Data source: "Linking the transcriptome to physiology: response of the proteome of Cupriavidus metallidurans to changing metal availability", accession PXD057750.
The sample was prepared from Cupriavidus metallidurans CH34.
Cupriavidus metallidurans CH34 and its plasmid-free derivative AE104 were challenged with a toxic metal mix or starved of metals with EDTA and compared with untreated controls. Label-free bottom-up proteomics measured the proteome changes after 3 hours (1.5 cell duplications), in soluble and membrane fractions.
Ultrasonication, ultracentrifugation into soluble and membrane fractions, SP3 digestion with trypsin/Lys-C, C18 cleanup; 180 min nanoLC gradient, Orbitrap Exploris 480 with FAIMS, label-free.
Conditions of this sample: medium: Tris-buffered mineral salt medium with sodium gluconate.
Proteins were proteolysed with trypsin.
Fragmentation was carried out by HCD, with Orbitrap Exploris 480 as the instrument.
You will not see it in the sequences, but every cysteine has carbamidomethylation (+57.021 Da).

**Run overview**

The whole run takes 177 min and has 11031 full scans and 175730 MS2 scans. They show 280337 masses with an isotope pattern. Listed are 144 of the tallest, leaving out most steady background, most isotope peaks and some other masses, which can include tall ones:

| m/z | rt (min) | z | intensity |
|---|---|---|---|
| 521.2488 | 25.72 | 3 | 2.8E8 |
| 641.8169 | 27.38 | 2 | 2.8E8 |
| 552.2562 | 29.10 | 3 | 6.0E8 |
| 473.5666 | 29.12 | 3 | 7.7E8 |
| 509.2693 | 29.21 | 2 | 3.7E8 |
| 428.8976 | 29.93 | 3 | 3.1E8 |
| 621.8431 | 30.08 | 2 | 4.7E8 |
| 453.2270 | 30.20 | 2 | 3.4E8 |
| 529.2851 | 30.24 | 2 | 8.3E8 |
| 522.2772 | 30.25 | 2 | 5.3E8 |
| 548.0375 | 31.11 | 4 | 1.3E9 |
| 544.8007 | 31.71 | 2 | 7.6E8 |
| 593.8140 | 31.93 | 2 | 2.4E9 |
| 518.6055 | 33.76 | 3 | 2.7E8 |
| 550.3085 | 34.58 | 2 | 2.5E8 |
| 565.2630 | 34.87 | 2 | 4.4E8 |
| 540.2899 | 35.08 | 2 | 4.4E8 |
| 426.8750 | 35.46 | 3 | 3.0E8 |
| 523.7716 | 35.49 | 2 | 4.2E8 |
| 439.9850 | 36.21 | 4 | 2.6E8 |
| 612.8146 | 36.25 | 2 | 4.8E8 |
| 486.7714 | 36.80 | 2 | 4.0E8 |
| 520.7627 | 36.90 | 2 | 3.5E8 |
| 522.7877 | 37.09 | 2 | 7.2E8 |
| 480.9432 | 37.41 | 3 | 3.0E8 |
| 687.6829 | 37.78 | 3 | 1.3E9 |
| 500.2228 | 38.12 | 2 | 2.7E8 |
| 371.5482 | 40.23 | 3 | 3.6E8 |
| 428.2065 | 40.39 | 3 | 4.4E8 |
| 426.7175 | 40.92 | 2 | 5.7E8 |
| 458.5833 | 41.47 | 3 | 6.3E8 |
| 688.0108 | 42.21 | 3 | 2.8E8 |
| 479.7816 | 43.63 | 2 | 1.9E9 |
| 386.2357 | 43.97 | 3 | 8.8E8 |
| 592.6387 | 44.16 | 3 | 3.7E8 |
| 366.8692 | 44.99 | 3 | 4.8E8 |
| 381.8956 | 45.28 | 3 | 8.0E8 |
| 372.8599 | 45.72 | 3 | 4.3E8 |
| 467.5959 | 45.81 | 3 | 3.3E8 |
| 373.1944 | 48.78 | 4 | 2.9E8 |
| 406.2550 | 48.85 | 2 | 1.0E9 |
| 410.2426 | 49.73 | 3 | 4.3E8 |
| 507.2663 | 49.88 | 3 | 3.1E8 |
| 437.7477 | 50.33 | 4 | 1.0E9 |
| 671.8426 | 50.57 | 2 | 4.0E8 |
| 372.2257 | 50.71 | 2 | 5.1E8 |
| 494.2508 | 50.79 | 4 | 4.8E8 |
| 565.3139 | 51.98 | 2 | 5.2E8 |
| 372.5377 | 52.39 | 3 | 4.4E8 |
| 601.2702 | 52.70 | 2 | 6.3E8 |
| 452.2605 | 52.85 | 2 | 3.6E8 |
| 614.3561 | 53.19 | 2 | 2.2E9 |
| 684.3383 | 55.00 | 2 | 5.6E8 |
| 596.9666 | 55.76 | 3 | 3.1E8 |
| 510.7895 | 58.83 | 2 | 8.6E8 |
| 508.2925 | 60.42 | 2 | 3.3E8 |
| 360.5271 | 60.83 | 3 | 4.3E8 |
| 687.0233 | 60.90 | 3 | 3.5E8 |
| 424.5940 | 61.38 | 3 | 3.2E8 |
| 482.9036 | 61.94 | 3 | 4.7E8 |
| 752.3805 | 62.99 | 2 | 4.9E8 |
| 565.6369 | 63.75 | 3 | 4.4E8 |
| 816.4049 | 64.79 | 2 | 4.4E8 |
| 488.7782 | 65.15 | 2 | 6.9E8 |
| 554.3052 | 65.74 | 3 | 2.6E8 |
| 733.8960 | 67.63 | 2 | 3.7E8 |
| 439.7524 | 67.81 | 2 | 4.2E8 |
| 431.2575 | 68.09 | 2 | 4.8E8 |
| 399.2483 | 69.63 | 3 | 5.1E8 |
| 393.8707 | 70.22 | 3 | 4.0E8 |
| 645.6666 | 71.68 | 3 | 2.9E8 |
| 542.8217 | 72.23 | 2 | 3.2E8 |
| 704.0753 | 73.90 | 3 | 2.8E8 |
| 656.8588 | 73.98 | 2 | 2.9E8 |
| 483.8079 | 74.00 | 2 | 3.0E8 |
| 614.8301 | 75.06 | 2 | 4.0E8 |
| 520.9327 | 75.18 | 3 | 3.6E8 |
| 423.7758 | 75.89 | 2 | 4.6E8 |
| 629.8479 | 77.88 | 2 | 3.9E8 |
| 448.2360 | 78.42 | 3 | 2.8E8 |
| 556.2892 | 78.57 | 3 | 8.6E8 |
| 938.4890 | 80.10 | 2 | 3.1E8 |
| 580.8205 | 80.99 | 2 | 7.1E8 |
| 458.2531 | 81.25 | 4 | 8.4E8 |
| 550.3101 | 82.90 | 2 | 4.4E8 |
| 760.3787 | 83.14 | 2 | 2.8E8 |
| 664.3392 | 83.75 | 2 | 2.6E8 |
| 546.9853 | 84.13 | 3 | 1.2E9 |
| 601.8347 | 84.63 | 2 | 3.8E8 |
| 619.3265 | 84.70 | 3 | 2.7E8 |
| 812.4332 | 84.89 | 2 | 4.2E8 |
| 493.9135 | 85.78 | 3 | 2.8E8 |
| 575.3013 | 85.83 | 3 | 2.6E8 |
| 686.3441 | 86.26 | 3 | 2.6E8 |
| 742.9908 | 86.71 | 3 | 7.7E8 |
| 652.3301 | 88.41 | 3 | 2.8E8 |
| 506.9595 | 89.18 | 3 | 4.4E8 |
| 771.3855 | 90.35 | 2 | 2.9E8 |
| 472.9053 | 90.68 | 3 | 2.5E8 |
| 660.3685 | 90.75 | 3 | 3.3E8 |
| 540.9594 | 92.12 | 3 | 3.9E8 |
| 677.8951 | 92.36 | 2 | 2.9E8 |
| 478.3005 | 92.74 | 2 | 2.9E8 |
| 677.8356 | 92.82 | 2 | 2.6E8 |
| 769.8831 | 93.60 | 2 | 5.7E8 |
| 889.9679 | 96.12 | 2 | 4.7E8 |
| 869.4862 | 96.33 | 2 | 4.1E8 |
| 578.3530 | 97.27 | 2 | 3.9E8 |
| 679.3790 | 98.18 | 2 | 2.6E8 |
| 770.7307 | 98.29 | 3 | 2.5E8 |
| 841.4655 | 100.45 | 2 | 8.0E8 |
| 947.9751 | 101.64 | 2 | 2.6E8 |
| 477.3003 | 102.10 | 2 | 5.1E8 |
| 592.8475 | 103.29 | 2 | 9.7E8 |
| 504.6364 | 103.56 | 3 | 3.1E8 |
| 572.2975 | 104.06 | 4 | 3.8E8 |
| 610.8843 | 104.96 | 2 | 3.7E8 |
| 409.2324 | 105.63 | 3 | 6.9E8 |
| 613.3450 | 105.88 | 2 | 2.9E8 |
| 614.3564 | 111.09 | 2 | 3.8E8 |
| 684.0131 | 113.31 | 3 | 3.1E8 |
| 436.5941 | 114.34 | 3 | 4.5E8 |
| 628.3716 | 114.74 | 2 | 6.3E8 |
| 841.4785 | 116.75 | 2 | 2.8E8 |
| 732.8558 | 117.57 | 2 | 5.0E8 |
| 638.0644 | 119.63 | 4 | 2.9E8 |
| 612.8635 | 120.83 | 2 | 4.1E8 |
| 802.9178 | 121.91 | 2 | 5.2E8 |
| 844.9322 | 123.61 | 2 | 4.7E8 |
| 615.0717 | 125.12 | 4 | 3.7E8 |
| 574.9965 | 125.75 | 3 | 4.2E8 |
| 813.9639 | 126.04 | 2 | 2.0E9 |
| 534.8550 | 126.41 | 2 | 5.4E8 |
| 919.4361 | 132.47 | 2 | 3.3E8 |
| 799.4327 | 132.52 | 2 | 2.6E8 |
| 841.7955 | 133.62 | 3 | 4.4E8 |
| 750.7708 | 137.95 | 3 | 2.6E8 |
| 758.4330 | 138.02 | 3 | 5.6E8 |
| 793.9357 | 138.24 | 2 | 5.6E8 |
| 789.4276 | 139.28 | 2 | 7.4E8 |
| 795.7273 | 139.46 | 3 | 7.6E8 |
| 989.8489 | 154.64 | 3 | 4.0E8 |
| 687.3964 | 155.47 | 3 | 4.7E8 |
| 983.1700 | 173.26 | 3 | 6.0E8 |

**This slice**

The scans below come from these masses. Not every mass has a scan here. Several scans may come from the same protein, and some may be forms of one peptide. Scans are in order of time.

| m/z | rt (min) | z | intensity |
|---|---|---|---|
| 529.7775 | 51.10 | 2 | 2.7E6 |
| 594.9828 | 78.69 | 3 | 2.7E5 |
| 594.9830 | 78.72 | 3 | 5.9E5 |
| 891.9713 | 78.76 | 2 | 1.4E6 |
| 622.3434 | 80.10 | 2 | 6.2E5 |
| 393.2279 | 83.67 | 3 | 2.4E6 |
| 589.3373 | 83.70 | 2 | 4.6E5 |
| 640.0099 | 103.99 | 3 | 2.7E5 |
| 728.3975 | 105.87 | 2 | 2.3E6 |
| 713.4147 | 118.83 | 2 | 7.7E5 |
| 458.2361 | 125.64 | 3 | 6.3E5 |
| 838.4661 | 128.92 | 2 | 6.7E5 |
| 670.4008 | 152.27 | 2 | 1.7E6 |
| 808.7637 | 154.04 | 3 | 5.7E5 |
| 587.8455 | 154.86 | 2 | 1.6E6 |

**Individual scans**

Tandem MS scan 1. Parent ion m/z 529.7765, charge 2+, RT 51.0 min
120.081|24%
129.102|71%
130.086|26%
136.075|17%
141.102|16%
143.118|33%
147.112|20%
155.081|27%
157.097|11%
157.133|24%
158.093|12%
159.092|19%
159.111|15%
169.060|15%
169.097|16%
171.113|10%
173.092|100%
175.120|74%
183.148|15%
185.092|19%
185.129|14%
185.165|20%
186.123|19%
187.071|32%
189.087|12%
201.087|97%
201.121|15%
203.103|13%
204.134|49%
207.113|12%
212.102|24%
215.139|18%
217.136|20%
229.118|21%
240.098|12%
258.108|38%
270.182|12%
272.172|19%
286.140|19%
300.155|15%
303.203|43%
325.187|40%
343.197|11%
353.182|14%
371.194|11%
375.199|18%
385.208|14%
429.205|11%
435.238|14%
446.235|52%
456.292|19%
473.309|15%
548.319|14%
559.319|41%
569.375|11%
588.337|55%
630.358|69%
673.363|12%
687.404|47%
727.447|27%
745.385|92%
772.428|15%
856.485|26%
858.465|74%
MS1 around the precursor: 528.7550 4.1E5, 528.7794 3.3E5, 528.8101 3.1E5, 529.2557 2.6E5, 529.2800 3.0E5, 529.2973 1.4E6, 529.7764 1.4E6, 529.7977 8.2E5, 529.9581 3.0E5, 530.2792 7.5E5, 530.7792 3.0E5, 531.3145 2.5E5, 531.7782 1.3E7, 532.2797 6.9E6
Peak annotations:
175.120,y1
375.199,y3
446.235,y4
559.319,y5
630.358,y6
745.385,y7
858.465,y8
201.087,b2
158.093,y1-NH3
173.092,a2
300.155,int(LDA)
371.194,int(DALA)
385.208,int(LAAE)
Best match: AELDALAAER
Probability: 0.99
Other possibilities: nothing close
Source protein: tRNA dimethylallyltransferase (miaA, Q1LJ94)

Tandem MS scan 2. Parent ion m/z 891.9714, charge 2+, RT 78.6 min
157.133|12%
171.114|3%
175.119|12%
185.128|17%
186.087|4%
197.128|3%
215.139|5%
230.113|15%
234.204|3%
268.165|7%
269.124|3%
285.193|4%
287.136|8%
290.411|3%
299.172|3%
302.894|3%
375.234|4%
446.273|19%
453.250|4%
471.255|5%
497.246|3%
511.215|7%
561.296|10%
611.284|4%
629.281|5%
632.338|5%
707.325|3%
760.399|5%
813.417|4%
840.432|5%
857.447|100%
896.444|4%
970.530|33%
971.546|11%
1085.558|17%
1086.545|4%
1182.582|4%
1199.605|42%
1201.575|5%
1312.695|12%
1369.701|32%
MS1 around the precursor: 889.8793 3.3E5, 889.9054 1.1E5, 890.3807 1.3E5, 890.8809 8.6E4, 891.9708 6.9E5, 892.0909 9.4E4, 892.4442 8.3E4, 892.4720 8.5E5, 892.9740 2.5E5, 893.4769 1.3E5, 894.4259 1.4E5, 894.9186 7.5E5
Peak annotations:
175.119,y1
375.234,y3
446.273,y4
561.296,y5
632.338,y6
760.399,y7
857.447,y8
970.530,y9
1085.558,y10
1199.605,y11
1312.695,y12
1369.701,y13
185.128,b2
471.255,b5
813.417,b8
840.432,y8-NH3
1182.582,y11-NH3
268.165,b3-H2O
453.250,b5-H2O
157.133,a2
171.114,int(GL)
186.087,int(QG)
197.128,int(LT-H2O)
215.139,int(LT)
230.113,int(TQ)
269.124,int(TQG-H2O)
287.136,int(TQG)
299.172,int(QGL)
Best match: ALTQGLNDLPQADATVR
Probability: 0.99
Other possibilities: nothing close
Source protein: tRNA dimethylallyltransferase (miaA, Q1LJ94)

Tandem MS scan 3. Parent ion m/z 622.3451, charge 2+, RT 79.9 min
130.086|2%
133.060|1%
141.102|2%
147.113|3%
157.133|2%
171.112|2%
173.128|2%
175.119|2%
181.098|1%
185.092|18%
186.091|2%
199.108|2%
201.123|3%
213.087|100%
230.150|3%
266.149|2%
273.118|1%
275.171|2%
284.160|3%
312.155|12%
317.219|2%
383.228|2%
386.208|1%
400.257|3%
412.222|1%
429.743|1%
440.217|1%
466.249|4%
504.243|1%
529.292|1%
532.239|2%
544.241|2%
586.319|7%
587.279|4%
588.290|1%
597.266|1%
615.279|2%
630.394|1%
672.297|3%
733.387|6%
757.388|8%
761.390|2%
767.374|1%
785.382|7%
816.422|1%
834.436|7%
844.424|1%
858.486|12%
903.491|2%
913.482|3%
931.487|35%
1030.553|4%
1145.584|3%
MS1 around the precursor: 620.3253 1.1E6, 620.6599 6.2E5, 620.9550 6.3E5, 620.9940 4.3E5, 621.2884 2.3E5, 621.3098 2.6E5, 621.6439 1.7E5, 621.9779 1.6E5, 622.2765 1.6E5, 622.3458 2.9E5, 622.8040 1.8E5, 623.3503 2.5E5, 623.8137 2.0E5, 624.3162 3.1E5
Peak annotations:
175.119,y1
630.394,y6
858.486,y8
429.743,y8²⁺
201.123,b2
386.208,b4
597.266,b6-NH3
173.128,a2
230.150,a3
Best match: LSGQPMSALLAR
Probability: 0.90
Other possibilities: nothing close
Source protein: tRNA dimethylallyltransferase (miaA, Q1LJ94)

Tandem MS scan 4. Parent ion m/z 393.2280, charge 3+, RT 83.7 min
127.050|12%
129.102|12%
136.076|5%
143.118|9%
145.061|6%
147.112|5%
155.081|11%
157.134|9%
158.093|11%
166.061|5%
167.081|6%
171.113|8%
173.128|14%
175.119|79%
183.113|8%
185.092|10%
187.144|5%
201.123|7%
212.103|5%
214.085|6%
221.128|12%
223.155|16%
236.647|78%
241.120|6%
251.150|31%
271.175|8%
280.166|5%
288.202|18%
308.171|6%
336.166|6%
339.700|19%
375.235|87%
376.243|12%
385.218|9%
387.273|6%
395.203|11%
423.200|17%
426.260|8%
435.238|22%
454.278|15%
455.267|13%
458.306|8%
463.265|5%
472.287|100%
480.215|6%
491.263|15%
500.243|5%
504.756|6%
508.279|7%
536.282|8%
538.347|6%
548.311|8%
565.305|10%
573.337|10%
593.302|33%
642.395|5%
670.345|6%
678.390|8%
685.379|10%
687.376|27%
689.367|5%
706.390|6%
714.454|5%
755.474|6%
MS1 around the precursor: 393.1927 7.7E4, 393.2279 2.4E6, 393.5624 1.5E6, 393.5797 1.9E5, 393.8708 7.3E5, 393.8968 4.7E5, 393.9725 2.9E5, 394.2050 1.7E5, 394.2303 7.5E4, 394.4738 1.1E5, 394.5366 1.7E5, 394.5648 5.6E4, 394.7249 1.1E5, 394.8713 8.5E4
Peak annotations:
175.119,y1
288.202,y2
375.235,y3
472.287,y4
236.647,y4²⁺
642.395,y6
755.474,y7
423.200,b4
212.103,b4²⁺
536.282,b5
593.302,b6
706.390,b7
158.093,y1-NH3
271.175,y2-NH3
454.278,y4-H2O
145.061,a2
395.203,a4
565.305,a6
678.390,a7
143.118,int(LG-CO)
167.081,int(PS-H2O)
171.113,int(LG)
173.128,int(SI-CO)
183.113,int(SI-H2O)
185.092,int(PS)
201.123,int(SI)
223.155,int(LH-CO)
251.150,int(LH)
308.171,int(HLG)
Best match: GDLHLGLPSIR
Probability: 0.99
Other possibilities: nothing close
Source protein: tRNA dimethylallyltransferase (miaA, Q1LJ94)

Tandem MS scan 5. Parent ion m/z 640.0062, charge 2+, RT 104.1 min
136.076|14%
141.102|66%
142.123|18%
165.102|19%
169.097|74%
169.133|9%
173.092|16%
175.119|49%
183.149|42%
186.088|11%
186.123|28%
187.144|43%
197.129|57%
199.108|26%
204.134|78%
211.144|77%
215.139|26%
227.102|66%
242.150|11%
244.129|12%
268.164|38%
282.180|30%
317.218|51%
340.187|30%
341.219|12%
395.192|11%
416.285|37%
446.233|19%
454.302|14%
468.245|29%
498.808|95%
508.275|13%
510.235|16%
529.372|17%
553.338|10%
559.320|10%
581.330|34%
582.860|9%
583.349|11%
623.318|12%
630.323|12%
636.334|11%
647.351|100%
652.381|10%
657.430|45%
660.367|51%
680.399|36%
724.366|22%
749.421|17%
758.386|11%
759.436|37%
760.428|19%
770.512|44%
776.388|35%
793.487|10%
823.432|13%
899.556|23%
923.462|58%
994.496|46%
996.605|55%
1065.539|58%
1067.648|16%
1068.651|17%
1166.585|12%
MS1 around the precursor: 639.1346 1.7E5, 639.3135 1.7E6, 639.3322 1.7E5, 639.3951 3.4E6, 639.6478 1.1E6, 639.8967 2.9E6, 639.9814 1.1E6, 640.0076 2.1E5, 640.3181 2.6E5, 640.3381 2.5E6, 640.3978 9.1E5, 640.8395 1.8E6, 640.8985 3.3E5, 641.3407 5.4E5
Peak annotations: nothing assigned
Best match: none found
Some peaks fit a peptide that may have been co-isolated: LTAAFEPFLDR (2+, m/z 640.34): y1 175.119, b2 215.139, y5 647.351, y7 923.462, y8 994.496, y9 1065.539, y10 1166.585

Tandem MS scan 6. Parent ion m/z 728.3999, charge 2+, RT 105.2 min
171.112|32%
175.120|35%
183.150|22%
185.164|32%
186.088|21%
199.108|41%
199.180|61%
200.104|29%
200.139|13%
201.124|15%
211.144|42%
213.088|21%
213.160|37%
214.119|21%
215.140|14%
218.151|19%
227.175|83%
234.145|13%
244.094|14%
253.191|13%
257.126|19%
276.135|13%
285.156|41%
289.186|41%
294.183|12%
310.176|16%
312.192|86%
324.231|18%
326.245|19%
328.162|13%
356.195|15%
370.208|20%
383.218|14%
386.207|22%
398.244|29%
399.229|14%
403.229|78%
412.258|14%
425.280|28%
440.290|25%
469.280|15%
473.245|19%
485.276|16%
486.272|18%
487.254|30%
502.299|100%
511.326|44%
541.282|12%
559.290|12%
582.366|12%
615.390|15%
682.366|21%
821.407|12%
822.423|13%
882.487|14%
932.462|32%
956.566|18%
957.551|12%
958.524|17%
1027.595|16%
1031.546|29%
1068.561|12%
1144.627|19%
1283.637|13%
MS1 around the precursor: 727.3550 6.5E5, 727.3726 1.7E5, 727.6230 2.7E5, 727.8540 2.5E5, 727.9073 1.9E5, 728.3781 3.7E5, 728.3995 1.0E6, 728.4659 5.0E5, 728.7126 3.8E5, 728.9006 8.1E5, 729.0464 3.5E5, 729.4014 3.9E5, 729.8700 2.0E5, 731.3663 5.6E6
Peak annotations:
310.176,y2
473.245,y3
932.462,y8
1031.546,y9
1144.627,y10
199.108,b2
312.192,b3
425.280,b4
294.183,b3-H2O
171.112,a2
Best match: TPLIVGGTMLYYK
Probability: 0.99
Other possibilities: nothing close
Source protein: tRNA dimethylallyltransferase (miaA, Q1LJ94)

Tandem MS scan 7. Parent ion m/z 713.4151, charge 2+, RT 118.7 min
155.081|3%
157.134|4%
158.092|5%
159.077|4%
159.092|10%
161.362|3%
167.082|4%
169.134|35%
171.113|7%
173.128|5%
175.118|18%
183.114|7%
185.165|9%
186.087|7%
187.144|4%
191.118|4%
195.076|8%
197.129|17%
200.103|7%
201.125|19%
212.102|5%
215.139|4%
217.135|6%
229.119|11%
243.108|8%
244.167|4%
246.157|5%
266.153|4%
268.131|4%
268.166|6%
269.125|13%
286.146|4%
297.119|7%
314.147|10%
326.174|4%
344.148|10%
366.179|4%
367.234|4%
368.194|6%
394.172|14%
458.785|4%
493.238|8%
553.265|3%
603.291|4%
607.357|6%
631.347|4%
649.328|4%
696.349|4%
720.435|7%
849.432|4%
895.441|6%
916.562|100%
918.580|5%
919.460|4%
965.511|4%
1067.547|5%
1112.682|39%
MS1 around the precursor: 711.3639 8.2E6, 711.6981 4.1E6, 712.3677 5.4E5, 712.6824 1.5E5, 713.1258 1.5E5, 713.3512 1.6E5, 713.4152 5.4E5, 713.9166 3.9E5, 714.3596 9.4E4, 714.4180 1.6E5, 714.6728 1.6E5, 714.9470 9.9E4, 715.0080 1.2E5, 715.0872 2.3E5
Peak annotations:
175.118,y1
246.157,y2
607.357,y5
720.435,y6
916.562,y8
458.785,y8²⁺
1112.682,y10
200.103,b3
314.147,b4
158.092,y1-NH3
297.119,b4-NH3
394.172,b5-NH3
493.238,b6-NH3
169.134,int(PV-CO)
187.144,int(LT-CO)
197.129,int(PV)
212.102,int(NP)
215.139,int(LT)
243.108,int(AGN)
269.125,int(GNP)
368.194,int(GNPV)
Best match: AAGNPVPVLFLTAR
Probability: 0.99
Other possibilities: nothing close
Source protein: DNA-binding response regulator in two-component regulatory system with CopS (copR2, Q1LBE5)

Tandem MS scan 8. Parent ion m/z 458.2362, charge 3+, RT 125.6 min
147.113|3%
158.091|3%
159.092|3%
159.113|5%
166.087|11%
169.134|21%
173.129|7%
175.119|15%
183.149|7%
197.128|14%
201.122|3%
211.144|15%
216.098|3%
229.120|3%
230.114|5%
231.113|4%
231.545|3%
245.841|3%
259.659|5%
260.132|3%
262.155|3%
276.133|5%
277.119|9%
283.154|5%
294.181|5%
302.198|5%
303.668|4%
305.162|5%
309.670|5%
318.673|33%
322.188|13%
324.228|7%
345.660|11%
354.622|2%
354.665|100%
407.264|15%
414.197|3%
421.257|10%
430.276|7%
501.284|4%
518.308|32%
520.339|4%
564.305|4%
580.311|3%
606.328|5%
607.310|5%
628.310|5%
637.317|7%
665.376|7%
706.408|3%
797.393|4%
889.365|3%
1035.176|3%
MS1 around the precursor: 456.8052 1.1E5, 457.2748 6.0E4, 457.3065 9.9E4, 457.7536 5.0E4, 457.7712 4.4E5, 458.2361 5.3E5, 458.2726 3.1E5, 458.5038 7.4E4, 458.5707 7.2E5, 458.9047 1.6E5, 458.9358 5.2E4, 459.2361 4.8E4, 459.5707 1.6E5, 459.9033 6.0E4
Peak annotations: nothing assigned
Best match: no reliable match

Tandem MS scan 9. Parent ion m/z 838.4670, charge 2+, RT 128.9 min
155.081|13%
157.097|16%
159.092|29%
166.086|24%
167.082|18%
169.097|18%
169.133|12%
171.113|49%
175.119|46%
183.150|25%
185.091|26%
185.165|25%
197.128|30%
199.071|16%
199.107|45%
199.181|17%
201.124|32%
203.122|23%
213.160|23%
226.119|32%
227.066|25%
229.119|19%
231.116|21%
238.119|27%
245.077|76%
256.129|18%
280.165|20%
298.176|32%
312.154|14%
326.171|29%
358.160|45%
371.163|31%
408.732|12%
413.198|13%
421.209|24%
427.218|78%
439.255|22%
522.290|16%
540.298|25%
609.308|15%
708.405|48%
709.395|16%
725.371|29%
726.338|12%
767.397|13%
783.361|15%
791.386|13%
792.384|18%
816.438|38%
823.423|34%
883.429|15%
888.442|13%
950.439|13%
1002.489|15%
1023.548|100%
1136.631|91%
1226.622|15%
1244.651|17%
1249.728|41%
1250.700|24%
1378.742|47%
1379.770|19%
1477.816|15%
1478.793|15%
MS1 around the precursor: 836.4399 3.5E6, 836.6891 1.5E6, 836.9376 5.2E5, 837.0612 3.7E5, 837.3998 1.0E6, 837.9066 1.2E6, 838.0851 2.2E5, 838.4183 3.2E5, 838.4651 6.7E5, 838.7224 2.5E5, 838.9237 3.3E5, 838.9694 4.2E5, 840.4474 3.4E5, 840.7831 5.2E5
Peak annotations:
175.119,y1
708.405,y6
823.423,y7
1023.548,y9
1136.631,y10
1249.728,y11
1378.742,y12
1477.816,y13
199.107,b2
298.176,b3
427.218,b4
540.298,b5
280.165,b3-H2O
522.290,b5-H2O
171.113,a2
326.171,int(PVE)
439.255,int(PVEI)
Best match: TPVEIISLDSALVYR
Probability: 0.99
Other possibilities: nothing close
Source protein: tRNA dimethylallyltransferase (miaA, Q1LJ94)

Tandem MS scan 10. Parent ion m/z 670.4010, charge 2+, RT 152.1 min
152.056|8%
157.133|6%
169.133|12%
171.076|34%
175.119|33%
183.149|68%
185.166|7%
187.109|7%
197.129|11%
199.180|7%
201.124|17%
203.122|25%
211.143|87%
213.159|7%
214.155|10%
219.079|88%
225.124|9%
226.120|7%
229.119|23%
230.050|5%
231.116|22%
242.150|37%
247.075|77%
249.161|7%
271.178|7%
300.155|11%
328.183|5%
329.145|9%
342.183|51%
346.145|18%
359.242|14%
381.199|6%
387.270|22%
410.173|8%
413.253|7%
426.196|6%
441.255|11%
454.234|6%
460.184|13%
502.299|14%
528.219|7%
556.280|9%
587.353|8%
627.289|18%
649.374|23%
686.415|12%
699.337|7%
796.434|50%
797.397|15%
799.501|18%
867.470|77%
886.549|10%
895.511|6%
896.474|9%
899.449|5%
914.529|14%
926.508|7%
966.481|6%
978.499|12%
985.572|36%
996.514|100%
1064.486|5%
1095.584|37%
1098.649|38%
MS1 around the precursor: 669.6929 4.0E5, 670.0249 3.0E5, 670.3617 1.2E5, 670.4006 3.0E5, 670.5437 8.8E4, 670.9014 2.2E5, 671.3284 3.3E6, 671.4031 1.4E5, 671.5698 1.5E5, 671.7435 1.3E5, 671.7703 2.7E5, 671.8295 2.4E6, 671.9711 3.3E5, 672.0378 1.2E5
Peak annotations:
175.119,y1
359.242,y3
587.353,y5
686.415,y6
799.501,y7
914.529,y8
985.572,y9
1098.649,y10
242.150,b2
225.124,b2-NH3
214.155,a2
Best match: IQIADLVLDLAR
Probability: 0.99
Other possibilities: nothing close
Source protein: DNA-binding response regulator in two-component regulatory system with CopS (copR2, Q1LBE5)
Looks chimeric with: DMVEAFFDVIR (2+, m/z 671.33): b2 247.075, b3 346.145, y3 387.270, y4 502.299, y6 796.434, y7 867.470, y8 996.514, y9 1095.584

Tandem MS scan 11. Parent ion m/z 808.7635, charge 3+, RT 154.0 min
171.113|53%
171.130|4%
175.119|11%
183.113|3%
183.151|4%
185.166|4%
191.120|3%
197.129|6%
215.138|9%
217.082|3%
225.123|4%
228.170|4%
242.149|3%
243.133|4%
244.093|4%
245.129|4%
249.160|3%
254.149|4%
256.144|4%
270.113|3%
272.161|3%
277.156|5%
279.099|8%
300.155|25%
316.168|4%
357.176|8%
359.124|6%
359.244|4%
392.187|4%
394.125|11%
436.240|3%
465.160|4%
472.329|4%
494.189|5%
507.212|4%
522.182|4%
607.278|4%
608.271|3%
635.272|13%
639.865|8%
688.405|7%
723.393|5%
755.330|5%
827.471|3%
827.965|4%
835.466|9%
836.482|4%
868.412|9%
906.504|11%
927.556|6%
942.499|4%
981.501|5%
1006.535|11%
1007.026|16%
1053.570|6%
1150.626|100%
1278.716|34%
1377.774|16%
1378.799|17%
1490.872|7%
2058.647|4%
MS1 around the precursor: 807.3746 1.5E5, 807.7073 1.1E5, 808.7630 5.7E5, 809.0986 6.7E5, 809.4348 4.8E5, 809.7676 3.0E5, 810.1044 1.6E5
Peak annotations:
175.119,y1
359.244,y3
472.329,y4
688.405,y6
835.466,y7
906.504,y8
1053.570,y9
1150.626,y10
1278.716,y11
639.865,y11²⁺
1377.774,y12
1490.872,y13
827.471,y14²⁺
942.499,y16²⁺
1006.535,y18²⁺
171.113,b2
300.155,b3
272.161,a3
215.138,int(LE-CO)
217.082,int(SE)
225.123,int(LE-H2O)
228.170,int(VK)
242.149,int(LGA)
243.133,int(LE)
244.093,int(GAD)
245.129,int(PF)
249.160,int(YL-CO)
277.156,int(YL)
279.099,int(DY)
316.168,int(PFA)
357.176,int(LGAD)
394.125,int(DDY)
465.160,int(ADDY)
507.212,int(DDYL)
Best match: GLELGADDYLVKPFAFSELLAR
Probability: 0.99
Other possibilities: nothing close
Source protein: DNA-binding response regulator in two-component regulatory system with CopS (copR2, Q1LBE5)

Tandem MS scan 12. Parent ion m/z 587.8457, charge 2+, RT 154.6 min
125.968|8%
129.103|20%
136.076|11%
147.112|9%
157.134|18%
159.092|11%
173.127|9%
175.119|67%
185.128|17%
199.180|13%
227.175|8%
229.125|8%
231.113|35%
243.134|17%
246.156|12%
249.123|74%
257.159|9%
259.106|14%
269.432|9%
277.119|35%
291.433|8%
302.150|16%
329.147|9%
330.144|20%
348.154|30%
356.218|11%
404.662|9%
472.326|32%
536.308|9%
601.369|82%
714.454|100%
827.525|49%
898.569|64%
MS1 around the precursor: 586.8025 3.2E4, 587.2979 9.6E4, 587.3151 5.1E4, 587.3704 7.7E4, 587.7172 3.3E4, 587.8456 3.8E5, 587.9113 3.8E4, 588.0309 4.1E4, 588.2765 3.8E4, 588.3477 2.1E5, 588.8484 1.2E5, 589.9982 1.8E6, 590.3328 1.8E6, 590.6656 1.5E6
Peak annotations:
175.119,y1
246.156,y2
472.326,y4
601.369,y5
714.454,y6
827.525,y7
898.569,y8
277.119,b2
348.154,b3
259.106,b2-H2O
330.144,b3-H2O
249.123,a2
157.134,int(AL-CO)
185.128,int(AL)
199.180,int(LL-CO)
227.175,int(LL)
243.134,int(LE)
356.218,int(LLE)
Best match: EFALLELLAR
Probability: 0.99
Other possibilities: nothing close
Source protein: DNA-binding response regulator in two-component regulatory system with CopS (copR2, Q1LBE5)

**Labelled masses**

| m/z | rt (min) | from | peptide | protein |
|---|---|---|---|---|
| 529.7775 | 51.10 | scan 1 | AELDALAAER | miaA |
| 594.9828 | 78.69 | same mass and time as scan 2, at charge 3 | ALTQGLNDLPQADATVR | miaA |
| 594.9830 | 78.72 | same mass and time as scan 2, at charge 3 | ALTQGLNDLPQADATVR | miaA |
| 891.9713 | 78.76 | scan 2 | ALTQGLNDLPQADATVR | miaA |
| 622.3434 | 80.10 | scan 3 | LSGQPMSALLAR | miaA |
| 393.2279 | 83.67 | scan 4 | GDLHLGLPSIR | miaA |
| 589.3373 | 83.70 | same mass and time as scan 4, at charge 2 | GDLHLGLPSIR | miaA |
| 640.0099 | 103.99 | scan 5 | unknown | - |
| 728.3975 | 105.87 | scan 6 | TPLIVGGTMLYYK | miaA |
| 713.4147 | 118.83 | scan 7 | AAGNPVPVLFLTAR | copR2 |
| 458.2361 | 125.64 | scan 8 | unknown | - |
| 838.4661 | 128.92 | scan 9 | TPVEIISLDSALVYR | miaA |
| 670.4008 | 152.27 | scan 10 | IQIADLVLDLAR | copR2 |
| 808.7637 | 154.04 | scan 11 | GLELGADDYLVKPFAFSELLAR | copR2 |
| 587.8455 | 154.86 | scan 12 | EFALLELLAR | copR2 |

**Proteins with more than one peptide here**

- Scans 1, 2, 3, 4, 6 and 9: 6 peptides of tRNA dimethylallyltransferase (miaA, Q1LJ94). These scans cover residues 31-45, 98-137, 174-185 and 240-250 of its 315 residues.
- Scans 7, 10, 11 and 12: 4 peptides of DNA-binding response regulator in two-component regulatory system with CopS (copR2, Q1LBE5). These scans cover residues 68-81, 90-111, 128-139 and 155-164 of its 228 residues.